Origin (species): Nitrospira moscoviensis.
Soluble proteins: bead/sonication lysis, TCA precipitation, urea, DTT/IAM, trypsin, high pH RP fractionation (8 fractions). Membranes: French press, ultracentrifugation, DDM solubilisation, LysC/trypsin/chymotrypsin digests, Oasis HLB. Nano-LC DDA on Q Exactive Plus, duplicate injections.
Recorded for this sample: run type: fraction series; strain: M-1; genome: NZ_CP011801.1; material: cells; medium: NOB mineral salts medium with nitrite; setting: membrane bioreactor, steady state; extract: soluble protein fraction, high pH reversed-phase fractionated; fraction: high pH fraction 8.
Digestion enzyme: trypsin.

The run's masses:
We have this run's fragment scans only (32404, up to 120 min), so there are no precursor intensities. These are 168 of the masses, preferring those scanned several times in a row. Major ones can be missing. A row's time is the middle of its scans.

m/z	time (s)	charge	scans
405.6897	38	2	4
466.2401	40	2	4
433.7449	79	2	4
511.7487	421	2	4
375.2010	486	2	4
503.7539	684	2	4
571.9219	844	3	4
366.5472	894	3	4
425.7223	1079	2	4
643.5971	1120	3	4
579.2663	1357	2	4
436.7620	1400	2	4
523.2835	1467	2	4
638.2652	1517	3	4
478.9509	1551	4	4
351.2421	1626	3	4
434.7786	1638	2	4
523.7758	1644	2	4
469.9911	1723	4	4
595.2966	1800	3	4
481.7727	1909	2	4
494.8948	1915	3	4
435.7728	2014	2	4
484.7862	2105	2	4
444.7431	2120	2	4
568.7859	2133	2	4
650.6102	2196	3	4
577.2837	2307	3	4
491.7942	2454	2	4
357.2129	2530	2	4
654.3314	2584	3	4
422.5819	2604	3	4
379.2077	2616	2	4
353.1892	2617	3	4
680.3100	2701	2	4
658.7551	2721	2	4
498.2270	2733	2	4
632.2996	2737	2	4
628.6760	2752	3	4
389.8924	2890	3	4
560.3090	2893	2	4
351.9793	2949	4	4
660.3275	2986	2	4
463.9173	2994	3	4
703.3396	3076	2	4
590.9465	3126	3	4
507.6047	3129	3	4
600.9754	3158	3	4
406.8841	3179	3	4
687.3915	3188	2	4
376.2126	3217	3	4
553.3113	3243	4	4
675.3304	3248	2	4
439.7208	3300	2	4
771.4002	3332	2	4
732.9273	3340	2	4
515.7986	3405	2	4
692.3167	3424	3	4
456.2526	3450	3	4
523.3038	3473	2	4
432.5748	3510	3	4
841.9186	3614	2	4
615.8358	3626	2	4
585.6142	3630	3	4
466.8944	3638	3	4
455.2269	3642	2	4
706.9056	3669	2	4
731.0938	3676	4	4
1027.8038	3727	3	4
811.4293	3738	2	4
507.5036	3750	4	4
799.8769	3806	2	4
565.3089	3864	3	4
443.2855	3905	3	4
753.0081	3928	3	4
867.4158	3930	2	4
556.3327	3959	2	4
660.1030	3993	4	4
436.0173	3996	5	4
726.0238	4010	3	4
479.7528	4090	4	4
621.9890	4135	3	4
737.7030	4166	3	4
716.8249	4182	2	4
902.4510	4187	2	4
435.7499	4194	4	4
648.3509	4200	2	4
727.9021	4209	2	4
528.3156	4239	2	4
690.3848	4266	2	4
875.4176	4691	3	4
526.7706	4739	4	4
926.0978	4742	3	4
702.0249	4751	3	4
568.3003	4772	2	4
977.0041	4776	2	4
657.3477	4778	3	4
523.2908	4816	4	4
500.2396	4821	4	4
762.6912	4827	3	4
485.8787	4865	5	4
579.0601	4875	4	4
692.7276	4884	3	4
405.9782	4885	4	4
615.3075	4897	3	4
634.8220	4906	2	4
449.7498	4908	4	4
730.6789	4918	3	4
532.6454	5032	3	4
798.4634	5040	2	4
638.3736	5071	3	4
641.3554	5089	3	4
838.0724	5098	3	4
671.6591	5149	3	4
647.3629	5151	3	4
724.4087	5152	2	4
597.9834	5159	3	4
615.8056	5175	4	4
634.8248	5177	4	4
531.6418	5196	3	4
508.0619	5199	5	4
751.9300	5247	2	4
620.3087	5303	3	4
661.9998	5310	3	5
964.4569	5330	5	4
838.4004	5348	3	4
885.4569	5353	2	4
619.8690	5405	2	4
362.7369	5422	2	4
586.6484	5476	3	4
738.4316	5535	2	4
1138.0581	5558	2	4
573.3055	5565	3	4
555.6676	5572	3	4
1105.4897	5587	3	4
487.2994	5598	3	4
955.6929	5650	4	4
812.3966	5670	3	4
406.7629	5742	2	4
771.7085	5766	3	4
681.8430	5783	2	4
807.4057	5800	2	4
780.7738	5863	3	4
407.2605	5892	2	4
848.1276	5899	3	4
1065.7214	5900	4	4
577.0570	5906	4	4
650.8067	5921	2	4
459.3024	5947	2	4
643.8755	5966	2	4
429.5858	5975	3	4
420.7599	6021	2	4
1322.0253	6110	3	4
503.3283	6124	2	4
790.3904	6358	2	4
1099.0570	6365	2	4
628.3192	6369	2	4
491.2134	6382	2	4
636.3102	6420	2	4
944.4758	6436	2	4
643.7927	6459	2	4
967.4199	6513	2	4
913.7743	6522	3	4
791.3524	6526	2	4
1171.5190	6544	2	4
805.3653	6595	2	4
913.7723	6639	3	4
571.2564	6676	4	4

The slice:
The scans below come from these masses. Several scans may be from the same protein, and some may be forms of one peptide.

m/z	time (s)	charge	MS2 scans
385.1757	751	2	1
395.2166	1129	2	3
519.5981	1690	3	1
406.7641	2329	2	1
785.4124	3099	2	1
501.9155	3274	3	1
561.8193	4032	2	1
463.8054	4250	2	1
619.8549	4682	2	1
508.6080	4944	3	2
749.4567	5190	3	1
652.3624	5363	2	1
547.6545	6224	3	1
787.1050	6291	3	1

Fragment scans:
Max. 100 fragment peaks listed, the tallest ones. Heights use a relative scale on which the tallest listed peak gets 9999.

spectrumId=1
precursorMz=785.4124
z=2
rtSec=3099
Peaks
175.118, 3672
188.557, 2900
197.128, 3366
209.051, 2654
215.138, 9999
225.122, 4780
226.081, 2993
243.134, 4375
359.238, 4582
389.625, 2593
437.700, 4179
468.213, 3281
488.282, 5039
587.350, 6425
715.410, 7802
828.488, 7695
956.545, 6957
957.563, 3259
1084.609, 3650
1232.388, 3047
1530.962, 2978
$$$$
Fragment matches:
- y1 +R, 175.118
- y3 +IA, 359.238
- y4 +E, 488.282
- y5 +V, 587.350
- y6 +Q, 715.410
- y7 +L, 828.488
- y8 +Q, 956.545
- y9 +Q, 1084.609
- b2 +EL, 243.134
- b2-H2O, 225.122
- b4-H2O, 468.213
- a2, 215.138
Proposed peptide: ELENQQLQVEIAR
Certainty: secure, 99%
From: Uncharacterized protein (NITMOv2_3138, A0A0K2GG02)

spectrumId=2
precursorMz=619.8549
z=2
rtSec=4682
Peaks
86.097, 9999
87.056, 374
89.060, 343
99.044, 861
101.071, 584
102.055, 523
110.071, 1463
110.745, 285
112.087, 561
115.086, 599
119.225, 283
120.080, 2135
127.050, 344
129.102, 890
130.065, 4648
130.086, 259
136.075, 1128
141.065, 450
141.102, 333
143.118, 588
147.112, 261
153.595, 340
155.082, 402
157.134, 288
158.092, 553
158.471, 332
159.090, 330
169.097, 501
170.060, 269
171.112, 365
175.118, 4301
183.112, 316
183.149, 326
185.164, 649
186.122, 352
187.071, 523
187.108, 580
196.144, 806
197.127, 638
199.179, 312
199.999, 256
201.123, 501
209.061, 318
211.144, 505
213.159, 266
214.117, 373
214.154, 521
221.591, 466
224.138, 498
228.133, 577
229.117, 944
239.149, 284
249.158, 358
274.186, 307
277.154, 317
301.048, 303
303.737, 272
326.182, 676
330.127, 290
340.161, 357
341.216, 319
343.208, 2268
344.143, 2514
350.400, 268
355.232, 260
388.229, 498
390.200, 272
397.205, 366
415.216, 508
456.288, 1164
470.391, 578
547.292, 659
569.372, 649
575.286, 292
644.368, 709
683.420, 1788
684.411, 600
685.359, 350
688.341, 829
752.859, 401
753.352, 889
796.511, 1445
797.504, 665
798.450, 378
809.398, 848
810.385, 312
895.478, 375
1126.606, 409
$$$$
Fragment matches:
- y1 +R, 175.118
- y3 +PA, 343.208
- y4 +I, 456.288
- y5 +L, 569.372
- y6 +N, 683.420
- y7 +L, 796.511
- b2 +LD, 229.117
- b3 +D, 344.143
- y1-NH3, 158.092
- y3-NH3, 326.182
- a2, 201.123
- int DDV, 330.127
- int LNL, 341.216
- immonium L/I, 86.097
- immonium N, 87.056
- immonium R-NH3, 112.087
Proposed peptide: LDDVLNLIPAR
Certainty: secure, 99%
From: Cobalamin biosynthesis protein CobD (cobD, A0A0K2GAR1)

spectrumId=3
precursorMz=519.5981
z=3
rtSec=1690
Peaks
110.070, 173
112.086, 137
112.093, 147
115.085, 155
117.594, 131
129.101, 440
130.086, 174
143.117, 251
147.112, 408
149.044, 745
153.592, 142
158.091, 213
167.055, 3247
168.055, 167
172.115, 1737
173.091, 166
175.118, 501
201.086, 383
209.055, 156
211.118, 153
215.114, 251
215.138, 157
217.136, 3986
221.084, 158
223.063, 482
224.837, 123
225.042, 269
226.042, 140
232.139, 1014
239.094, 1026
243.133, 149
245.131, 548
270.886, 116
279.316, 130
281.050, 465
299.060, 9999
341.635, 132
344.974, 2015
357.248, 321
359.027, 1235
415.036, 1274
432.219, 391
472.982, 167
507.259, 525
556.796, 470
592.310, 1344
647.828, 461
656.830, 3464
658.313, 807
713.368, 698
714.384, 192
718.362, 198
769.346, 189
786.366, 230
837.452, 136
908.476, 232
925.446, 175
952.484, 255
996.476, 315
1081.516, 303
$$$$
Fragment matches:
- y1 +R, 175.118
- y2 +G, 232.139
- y4 +AE, 432.219
- y6 +PE, 658.313
- y7 +Q, 786.366
- y9(2+) +AR, 507.259
- y10(2+) +V, 556.796
- y11(2+) +A, 592.310
- y12(2+) +E, 656.830
- y13(2+) +I, 713.368
- b2 +MI, 245.131
- y1-NH3, 158.091
- y2-NH3, 215.114
- y7-NH3, 769.346
- y8-NH3, 925.446
- y9-NH3, 996.476
- y12-H2O(2+), 647.828
- a2, 217.136
- immonium R-NH3, 112.086
Proposed peptide: MIEAVARQPEAEGR
Certainty: secure, 99%
From: ATP synthase subunit c (atpE, A0A0K2GHY7)

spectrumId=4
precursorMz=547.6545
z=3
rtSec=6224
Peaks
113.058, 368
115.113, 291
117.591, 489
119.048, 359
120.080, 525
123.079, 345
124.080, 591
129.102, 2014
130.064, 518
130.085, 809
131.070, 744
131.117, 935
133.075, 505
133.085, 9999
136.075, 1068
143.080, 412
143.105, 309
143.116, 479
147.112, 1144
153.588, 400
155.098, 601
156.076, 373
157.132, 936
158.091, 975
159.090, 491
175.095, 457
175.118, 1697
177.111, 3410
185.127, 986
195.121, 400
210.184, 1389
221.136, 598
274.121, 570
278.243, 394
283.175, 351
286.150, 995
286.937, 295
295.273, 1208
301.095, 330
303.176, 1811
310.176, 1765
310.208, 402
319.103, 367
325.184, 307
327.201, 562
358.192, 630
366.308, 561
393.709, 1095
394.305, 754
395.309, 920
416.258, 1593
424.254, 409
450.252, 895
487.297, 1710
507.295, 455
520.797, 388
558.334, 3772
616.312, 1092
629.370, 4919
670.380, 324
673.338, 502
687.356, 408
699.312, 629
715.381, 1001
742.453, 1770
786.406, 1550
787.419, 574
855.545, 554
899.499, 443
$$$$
Fragment matches:
- y1 +R, 175.118
- y3 +GA, 303.176
- y4 +I, 416.258
- y5 +A, 487.297
- y6 +A, 558.334
- y7 +A, 629.370
- y8 +L, 742.453
- y9 +L, 855.545
- b2 +LC[Carbamidomethyl], 274.121
- b6, 616.312
- b7 +V, 715.381
- b9 +AL, 899.499
- y1-NH3, 158.091
- y3-NH3, 286.150
- int C[Carbamidomethyl]SA-H2O, 301.095
- int C[Carbamidomethyl]SA, 319.103
- int LAAA, 327.201
Proposed peptide: LC[Carbamidomethyl]SALAVALLAAAIGAR
Certainty: secure, 99%
From: Cobalamin biosynthesis protein CobD (cobD, A0A0K2GAR1)

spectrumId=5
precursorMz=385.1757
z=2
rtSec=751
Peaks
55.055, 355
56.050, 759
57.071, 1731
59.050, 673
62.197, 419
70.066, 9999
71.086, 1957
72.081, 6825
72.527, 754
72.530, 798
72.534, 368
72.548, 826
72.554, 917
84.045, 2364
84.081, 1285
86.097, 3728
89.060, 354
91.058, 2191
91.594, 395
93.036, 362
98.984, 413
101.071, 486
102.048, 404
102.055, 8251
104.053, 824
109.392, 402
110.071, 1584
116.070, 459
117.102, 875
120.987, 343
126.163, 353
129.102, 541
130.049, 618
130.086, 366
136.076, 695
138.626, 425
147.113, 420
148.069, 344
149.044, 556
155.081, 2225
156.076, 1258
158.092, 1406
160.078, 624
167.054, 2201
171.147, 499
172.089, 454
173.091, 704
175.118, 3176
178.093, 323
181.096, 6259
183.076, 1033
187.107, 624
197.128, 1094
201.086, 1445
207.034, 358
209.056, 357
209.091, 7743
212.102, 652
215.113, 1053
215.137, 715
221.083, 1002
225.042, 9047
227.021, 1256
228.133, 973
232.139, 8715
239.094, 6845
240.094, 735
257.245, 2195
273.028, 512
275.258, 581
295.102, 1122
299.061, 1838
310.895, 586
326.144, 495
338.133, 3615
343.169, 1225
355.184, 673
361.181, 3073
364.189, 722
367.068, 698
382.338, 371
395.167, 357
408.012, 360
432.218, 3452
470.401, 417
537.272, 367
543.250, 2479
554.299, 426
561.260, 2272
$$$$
Compared with scan 3, the neutral mass is about 787.44 Da lighter. Recurring here: scan 3's y1, y2 and y4.
Fragment matches:
- y1 +R, 175.118
- y2 +G, 232.139
- y3 +E, 361.181
- y4 +A, 432.218
- y5 +E, 561.260
- b2 +[Gln->pyro-Glu]-QP, 209.091
- b3 +E, 338.133
- y1-NH3, 158.092
- y2-NH3, 215.113
- y3-H2O, 343.169
- y5-H2O, 543.250
- a1, 84.045
- a2, 181.096
- immonium P, 70.066
- immonium Q, 101.071
- immonium E, 102.055
Proposed peptide: [Gln->pyro-Glu]-QPEAEGR
Certainty: secure, 99%
From: ATP synthase subunit c (atpE, A0A0K2GHY7)

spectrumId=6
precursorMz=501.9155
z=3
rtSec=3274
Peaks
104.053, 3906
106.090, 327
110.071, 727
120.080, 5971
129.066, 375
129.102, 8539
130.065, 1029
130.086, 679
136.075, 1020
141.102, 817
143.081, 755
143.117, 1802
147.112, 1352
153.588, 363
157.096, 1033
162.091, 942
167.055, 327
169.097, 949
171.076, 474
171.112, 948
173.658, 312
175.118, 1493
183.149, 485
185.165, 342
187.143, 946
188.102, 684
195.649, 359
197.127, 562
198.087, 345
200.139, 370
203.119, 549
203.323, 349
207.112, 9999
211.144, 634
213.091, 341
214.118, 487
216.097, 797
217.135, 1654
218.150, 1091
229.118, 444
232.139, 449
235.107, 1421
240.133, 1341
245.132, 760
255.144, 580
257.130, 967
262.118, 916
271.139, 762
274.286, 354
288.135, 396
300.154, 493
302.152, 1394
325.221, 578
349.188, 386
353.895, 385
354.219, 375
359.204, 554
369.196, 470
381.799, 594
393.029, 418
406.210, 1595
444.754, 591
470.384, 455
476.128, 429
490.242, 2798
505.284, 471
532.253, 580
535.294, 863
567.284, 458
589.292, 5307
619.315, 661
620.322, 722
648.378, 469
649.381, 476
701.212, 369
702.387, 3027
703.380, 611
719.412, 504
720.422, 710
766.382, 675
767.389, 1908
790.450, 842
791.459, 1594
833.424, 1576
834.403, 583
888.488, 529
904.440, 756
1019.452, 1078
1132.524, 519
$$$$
Fragment matches:
- y1 +R, 175.118
- y2 +G, 232.139
- y3 +H, 369.196
- y4 +Y, 532.253
- y5 +G, 589.292
- y8 +AMI, 904.440
- y9 +D, 1019.452
- b2 +GV, 157.096
- b3 +N, 271.139
- a2, 129.102
- int LDA, 300.154
- int MIG, 302.152
- immonium M, 104.053
- immonium H, 110.071
- immonium Y, 136.075
Proposed peptide: GVNTLDAMIGYHGR
Certainty: secure, 99%
From: Cobalamin biosynthesis protein CobD (cobD, A0A0K2GAR1)
Likely interfering peptide: LPAALVFNR, charge 2, m/z 500.80; its peaks: b2 211.144, y4 535.294, y5 648.378, y6 719.412, y7 790.450

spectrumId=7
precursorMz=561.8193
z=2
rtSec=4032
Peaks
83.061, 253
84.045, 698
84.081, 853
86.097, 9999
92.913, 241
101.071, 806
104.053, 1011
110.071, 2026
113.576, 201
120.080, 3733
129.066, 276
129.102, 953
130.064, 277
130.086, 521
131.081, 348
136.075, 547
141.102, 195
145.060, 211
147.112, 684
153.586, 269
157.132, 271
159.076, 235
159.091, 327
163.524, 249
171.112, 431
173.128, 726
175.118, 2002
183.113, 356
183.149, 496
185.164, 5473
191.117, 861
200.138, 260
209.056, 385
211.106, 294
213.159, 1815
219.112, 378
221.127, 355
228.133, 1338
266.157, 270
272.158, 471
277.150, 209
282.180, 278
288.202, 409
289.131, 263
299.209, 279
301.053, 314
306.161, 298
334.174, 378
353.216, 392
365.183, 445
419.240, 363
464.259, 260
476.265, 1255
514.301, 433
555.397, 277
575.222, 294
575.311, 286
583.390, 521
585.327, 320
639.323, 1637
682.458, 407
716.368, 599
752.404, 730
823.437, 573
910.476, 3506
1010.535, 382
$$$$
Fragment matches:
- y1 +R, 175.118
- y2 +M, 306.161
- y3 +L, 419.240
- y4 +G, 476.265
- y5 +Y, 639.323
- y6 +I, 752.404
- y7 +A, 823.437
- y8 +S, 910.476
- b2 +LV, 213.159
- y2-NH3, 289.131
- b3-H2O, 282.180
- b4-H2O, 353.216
- a2, 185.164
- int SA-CO, 131.081
- int SA, 159.076
- int GL, 171.112
- int SAI, 272.158
- int IYG, 334.174
- immonium L/I, 86.097
- immonium M, 104.053
- immonium Y, 136.075
Proposed peptide: LVSAIYGLMR
Certainty: secure, 99%
From: Glycosyltransferase (NITMOv2_3402, A0A0K2GG13)

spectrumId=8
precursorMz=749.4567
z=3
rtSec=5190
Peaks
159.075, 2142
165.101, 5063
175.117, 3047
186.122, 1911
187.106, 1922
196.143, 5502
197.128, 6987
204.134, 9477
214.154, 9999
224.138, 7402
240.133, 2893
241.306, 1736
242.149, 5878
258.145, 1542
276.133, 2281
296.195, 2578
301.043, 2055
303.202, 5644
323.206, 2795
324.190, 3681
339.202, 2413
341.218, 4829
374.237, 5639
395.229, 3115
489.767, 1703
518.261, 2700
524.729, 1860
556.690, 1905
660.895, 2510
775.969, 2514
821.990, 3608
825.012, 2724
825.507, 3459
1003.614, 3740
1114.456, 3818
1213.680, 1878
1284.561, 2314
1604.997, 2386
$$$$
Fragment matches:
- y2 +GK, 204.134
- y3 +V, 303.202
- y4 +A, 374.237
- y15(2+), 825.012
- b2 +QL, 242.149
- b3 +V, 341.218
- y2-H2O, 186.122
- y2-NH3, 187.106
- b2-H2O, 224.138
- b3-H2O, 323.206
- b3-NH3, 324.190
- b4-NH3, 395.229
- b15-H2O(2+), 821.990
- a2, 214.154
- int AS, 159.075
- int VAS-H2O, 240.133
- int VAS, 258.145
- y15(2+)+i, 825.507
Proposed peptide: QLVASVVLEQRPLVQLVAVGK
Certainty: probable, 90%
From: Uncharacterized protein (NITMOv2_3138, A0A0K2GG02)

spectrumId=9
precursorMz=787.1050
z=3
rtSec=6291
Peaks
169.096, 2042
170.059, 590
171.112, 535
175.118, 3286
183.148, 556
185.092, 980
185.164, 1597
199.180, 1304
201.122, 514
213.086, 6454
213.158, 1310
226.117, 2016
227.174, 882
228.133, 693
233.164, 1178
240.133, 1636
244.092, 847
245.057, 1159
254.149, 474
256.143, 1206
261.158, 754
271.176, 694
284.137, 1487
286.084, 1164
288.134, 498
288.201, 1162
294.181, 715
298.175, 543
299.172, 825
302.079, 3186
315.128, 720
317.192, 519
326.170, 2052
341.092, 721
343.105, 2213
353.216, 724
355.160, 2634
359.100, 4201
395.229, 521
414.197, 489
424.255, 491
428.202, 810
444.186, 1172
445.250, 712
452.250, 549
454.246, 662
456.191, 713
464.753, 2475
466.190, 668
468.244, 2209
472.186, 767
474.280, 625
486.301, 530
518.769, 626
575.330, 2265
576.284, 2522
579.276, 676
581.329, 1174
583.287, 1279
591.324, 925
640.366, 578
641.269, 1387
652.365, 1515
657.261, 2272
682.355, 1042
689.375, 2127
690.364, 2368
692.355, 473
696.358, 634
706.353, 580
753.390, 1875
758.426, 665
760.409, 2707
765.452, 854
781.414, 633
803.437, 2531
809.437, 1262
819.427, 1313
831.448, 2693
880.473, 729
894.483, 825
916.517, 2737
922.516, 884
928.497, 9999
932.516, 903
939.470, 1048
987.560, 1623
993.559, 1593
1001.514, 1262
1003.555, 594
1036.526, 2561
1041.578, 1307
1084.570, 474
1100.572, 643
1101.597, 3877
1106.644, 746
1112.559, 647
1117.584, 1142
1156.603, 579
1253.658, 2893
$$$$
Fragment matches:
- y1 +R, 175.118
- y3 +AA, 317.192
- y4 +Q, 445.250
- y5 +M, 576.284
- y6 +L, 689.375
- y7 +A, 760.409
- y8 +A, 831.448
- y9 +P, 928.497
- y9(2+), 464.753
- y10 +L, 1041.578
- y11 +D, 1156.603
- y12 +P, 1253.658
- b2 +VL, 213.158
- b6, 696.358
- b7 +L, 809.437
- b8 +L, 922.516
- b9 +A, 993.559
- b10 +L, 1106.644
- a2, 185.164
- int PAA, 240.133
- int LPD, 326.170
- int LPAA, 353.216
- int EPQ, 355.160
- int LEPQ, 468.244
- int PQELL, 581.329
- int PQELLA, 652.365
Proposed peptide: VLEPQELLALPDLPAALMQAAR
Certainty: secure, 99%
From: Pyridoxamine 5'-phosphate oxidase N-terminal domain-containing protein (NITMOv2_1496, A0A0K2GBG9)

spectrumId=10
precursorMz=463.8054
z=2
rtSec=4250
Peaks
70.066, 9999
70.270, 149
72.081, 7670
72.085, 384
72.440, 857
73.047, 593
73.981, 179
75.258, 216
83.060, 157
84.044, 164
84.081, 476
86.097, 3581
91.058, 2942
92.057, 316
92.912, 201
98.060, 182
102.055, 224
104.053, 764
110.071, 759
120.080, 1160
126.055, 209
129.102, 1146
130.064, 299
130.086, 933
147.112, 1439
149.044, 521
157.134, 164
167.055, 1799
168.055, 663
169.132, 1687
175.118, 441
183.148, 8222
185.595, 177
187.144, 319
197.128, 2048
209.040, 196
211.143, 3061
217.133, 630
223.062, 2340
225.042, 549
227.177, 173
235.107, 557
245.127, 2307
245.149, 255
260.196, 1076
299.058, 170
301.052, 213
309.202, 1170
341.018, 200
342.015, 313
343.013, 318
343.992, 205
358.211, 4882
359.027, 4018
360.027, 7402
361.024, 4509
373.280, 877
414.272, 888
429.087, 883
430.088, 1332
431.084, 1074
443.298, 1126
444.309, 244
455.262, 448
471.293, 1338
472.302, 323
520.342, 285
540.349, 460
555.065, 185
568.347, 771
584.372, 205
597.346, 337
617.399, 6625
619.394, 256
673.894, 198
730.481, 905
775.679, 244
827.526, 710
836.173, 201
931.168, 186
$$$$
Fragment matches:
- y1 +K, 147.112
- y2 +I, 260.196
- y3 +L, 373.280
- y4 +F, 520.342
- y5 +P, 617.399
- y5(2+), 309.202
- y6 +L, 730.481
- y7 +P, 827.526
- y7(2+), 414.272
- b2 +VP, 197.128
- y1-H2O, 129.102
- y1-NH3, 130.086
- a2, 169.132
- int LPF, 358.211
- int PLPF, 455.262
- int LPFL, 471.293
- int PLPFL, 568.347
- immonium P, 70.066
- immonium V, 72.081
- immonium K-NH3, 84.081
- immonium L/I, 86.097
- immonium F, 120.080
Proposed peptide: VPLPFLIK
Certainty: secure, 99%
From: HTH cro/C1-type domain-containing protein (NITMOv2_2949, A0A0K2GER5)

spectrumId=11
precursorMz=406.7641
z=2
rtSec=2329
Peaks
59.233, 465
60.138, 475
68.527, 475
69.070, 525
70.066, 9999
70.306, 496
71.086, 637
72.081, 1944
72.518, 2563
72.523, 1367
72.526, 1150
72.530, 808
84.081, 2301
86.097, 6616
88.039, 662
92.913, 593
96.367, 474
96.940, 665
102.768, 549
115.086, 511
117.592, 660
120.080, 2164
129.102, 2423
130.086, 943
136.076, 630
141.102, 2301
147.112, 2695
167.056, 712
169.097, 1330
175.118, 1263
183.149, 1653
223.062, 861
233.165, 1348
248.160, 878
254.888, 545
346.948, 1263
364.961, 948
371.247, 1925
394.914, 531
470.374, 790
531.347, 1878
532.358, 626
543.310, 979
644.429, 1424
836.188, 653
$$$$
Fragment matches:
- y1 +K, 147.112
- y2 +T, 248.160
- y5 +GLL, 531.347
- y6 +L, 644.429
- y7(2+) +P, 371.247
- b2 +AP, 169.097
- y1-H2O, 129.102
- y1-NH3, 130.086
- a2, 141.102
- immonium P, 70.066
- immonium K-NH3, 84.081
- immonium L/I, 86.097
Proposed peptide: APLGLLTK
Certainty: secure, 99%
From: Glycosyltransferase (NITMOv2_3402, A0A0K2GG13)

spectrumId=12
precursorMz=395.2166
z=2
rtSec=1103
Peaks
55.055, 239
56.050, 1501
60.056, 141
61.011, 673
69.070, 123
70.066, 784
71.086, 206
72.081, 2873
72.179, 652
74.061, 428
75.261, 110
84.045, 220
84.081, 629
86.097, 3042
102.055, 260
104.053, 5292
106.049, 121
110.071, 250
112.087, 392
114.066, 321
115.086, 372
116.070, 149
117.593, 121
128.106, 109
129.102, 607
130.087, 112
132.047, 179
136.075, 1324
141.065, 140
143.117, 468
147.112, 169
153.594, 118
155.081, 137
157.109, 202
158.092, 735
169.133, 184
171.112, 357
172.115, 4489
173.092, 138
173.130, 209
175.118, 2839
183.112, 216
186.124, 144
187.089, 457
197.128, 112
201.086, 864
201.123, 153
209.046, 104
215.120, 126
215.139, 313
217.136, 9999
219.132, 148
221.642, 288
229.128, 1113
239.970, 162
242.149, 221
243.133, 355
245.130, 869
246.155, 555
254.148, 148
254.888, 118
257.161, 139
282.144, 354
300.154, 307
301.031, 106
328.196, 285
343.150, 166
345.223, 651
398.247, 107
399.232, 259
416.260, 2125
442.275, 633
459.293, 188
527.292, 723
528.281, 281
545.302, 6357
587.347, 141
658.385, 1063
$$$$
Fragment matches:
- y1 +R, 175.118
- y2 +A, 246.155
- y3 +V, 345.223
- y4 +A, 416.260
- y5 +E, 545.302
- y6 +I, 658.385
- b2 +MI, 245.130
- y1-H2O, 157.109
- y1-NH3, 158.092
- y2-NH3, 229.128
- y3-NH3, 328.196
- y4-H2O, 398.247
- y4-NH3, 399.232
- y5-H2O, 527.292
- a2, 217.136
- int AV-CO, 143.117
- int AV, 171.112
- int EA-CO, 173.092
- int EA, 201.086
- int IE-CO, 215.139
- int AVA, 242.149
- int IE, 243.133
- int EAV-H2O, 282.144
- int EAV, 300.154
- immonium V, 72.081
- immonium E-H2O, 84.045
- immonium L/I, 86.097
- immonium E, 102.055
- immonium M, 104.053
- immonium R-NH3, 112.087
Proposed peptide: MIEAVAR
Certainty: secure, 99%
From: ATP synthase subunit c (atpE, A0A0K2GHY7)

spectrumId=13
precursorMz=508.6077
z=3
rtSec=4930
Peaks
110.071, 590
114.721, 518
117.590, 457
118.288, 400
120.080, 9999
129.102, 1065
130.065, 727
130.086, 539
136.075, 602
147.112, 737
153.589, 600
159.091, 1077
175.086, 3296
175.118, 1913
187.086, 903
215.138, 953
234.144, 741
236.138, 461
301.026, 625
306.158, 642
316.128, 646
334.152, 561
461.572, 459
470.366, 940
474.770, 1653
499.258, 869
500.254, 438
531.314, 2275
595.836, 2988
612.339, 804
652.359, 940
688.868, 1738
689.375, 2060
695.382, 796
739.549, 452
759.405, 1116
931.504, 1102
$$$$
Fragment matches:
- y1 +R, 175.118
- y5, 695.382
- y7(2+) +PR, 474.770
- y8(2+) +I, 531.314
- y9(2+) +E, 595.836
- y10(2+) +W, 688.868
- b2 +FW, 334.152
- y7-NH3, 931.504
- a2, 306.158
- int WE, 316.128
- immonium F, 120.080
- immonium Y, 136.075
- immonium W, 159.091
- y10(2+)+i, 689.375
Proposed peptide: FWEIPRPLFYR
Certainty: secure, 99%
From: Glycosyltransferase (NITMOv2_3402, A0A0K2GG13)

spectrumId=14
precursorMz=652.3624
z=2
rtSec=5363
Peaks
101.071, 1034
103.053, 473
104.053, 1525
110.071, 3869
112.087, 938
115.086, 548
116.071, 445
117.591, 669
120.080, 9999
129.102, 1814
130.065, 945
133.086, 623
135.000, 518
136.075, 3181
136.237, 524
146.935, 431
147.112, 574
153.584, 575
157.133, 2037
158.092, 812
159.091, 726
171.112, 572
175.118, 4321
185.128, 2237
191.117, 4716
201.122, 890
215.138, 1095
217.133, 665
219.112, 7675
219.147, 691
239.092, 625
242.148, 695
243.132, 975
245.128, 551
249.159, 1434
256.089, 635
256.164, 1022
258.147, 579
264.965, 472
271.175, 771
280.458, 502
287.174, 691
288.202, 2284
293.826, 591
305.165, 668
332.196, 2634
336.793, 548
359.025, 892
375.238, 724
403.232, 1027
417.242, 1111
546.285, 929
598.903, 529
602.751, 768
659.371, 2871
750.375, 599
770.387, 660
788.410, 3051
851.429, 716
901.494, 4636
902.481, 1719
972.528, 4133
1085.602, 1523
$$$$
Fragment matches:
- y1 +R, 175.118
- y2 +L, 288.202
- y3 +E, 417.242
- y4 +E, 546.285
- y5 +L, 659.371
- y6 +E, 788.410
- y7 +L, 901.494
- y8 +A, 972.528
- b2 +FA, 219.112
- b3 +L, 332.196
- b4 +A, 403.232
- y1-NH3, 158.092
- y2-NH3, 271.175
- a2, 191.117
- a4, 375.238
- int AL-CO, 157.133
- int AL, 185.128
- int LE-CO, 215.138
- int LE, 243.132
- int ALA, 256.164
- immonium R-NH3, 112.087
- immonium F, 120.080
Proposed peptide: FALALELEELR
Certainty: secure, 99%
From: Uncharacterized protein (NITMOv2_3138, A0A0K2GG02)

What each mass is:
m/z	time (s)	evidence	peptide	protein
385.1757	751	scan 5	[Gln->pyro-Glu]-QPEAEGR	atpE
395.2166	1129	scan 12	MIEAVAR	atpE
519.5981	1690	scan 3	MIEAVARQPEAEGR	atpE
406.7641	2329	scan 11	APLGLLTK	Glycosyltransferase (A0A0K2GG13)
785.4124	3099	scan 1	ELENQQLQVEIAR	Uncharacterized protein (A0A0K2GG02)
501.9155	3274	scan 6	GVNTLDAMIGYHGR	cobD
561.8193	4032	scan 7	LVSAIYGLMR	Glycosyltransferase (A0A0K2GG13)
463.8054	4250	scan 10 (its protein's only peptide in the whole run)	VPLPFLIK	HTH cro/C1-type domain-containing protein (A0A0K2GER5) (rests on one peptide)
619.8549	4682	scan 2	LDDVLNLIPAR	cobD
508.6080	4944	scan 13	FWEIPRPLFYR	Glycosyltransferase (A0A0K2GG13)
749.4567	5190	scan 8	QLVASVVLEQRPLVQLVAVGK	Uncharacterized protein (A0A0K2GG02)
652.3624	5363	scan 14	FALALELEELR	Uncharacterized protein (A0A0K2GG02)
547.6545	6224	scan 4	LC[Carbamidomethyl]SALAVALLAAAIGAR	cobD
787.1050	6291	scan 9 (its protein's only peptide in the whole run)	VLEPQELLALPDLPAALMQAAR	Pyridoxamine 5'-phosphate oxidase N-terminal domain-containing protein (A0A0K2GBG9) (rests on one peptide)

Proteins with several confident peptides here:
- Scans 1, 8 and 14: 3 peptides of Uncharacterized protein (NITMOv2_3138, A0A0K2GG02). These scans cover residues 36-46, 156-168 and 186-206 of its 220 residues.
- Scans 2, 4 and 6: 3 peptides of Cobalamin biosynthesis protein CobD (cobD, A0A0K2GAR1). These scans cover residues 183-196, 207-217 and 297-313 of its 318 residues.
- Scans 3, 5 and 12: 3 peptides of ATP synthase subunit c (atpE, A0A0K2GHY7). These scans cover residues 22-35 of its 66 residues.
- Scans 7, 11 and 13: 3 peptides of Glycosyltransferase (NITMOv2_3402, A0A0K2GG13). These scans cover residues 163-172, 202-212 and 258-265 of its 319 residues.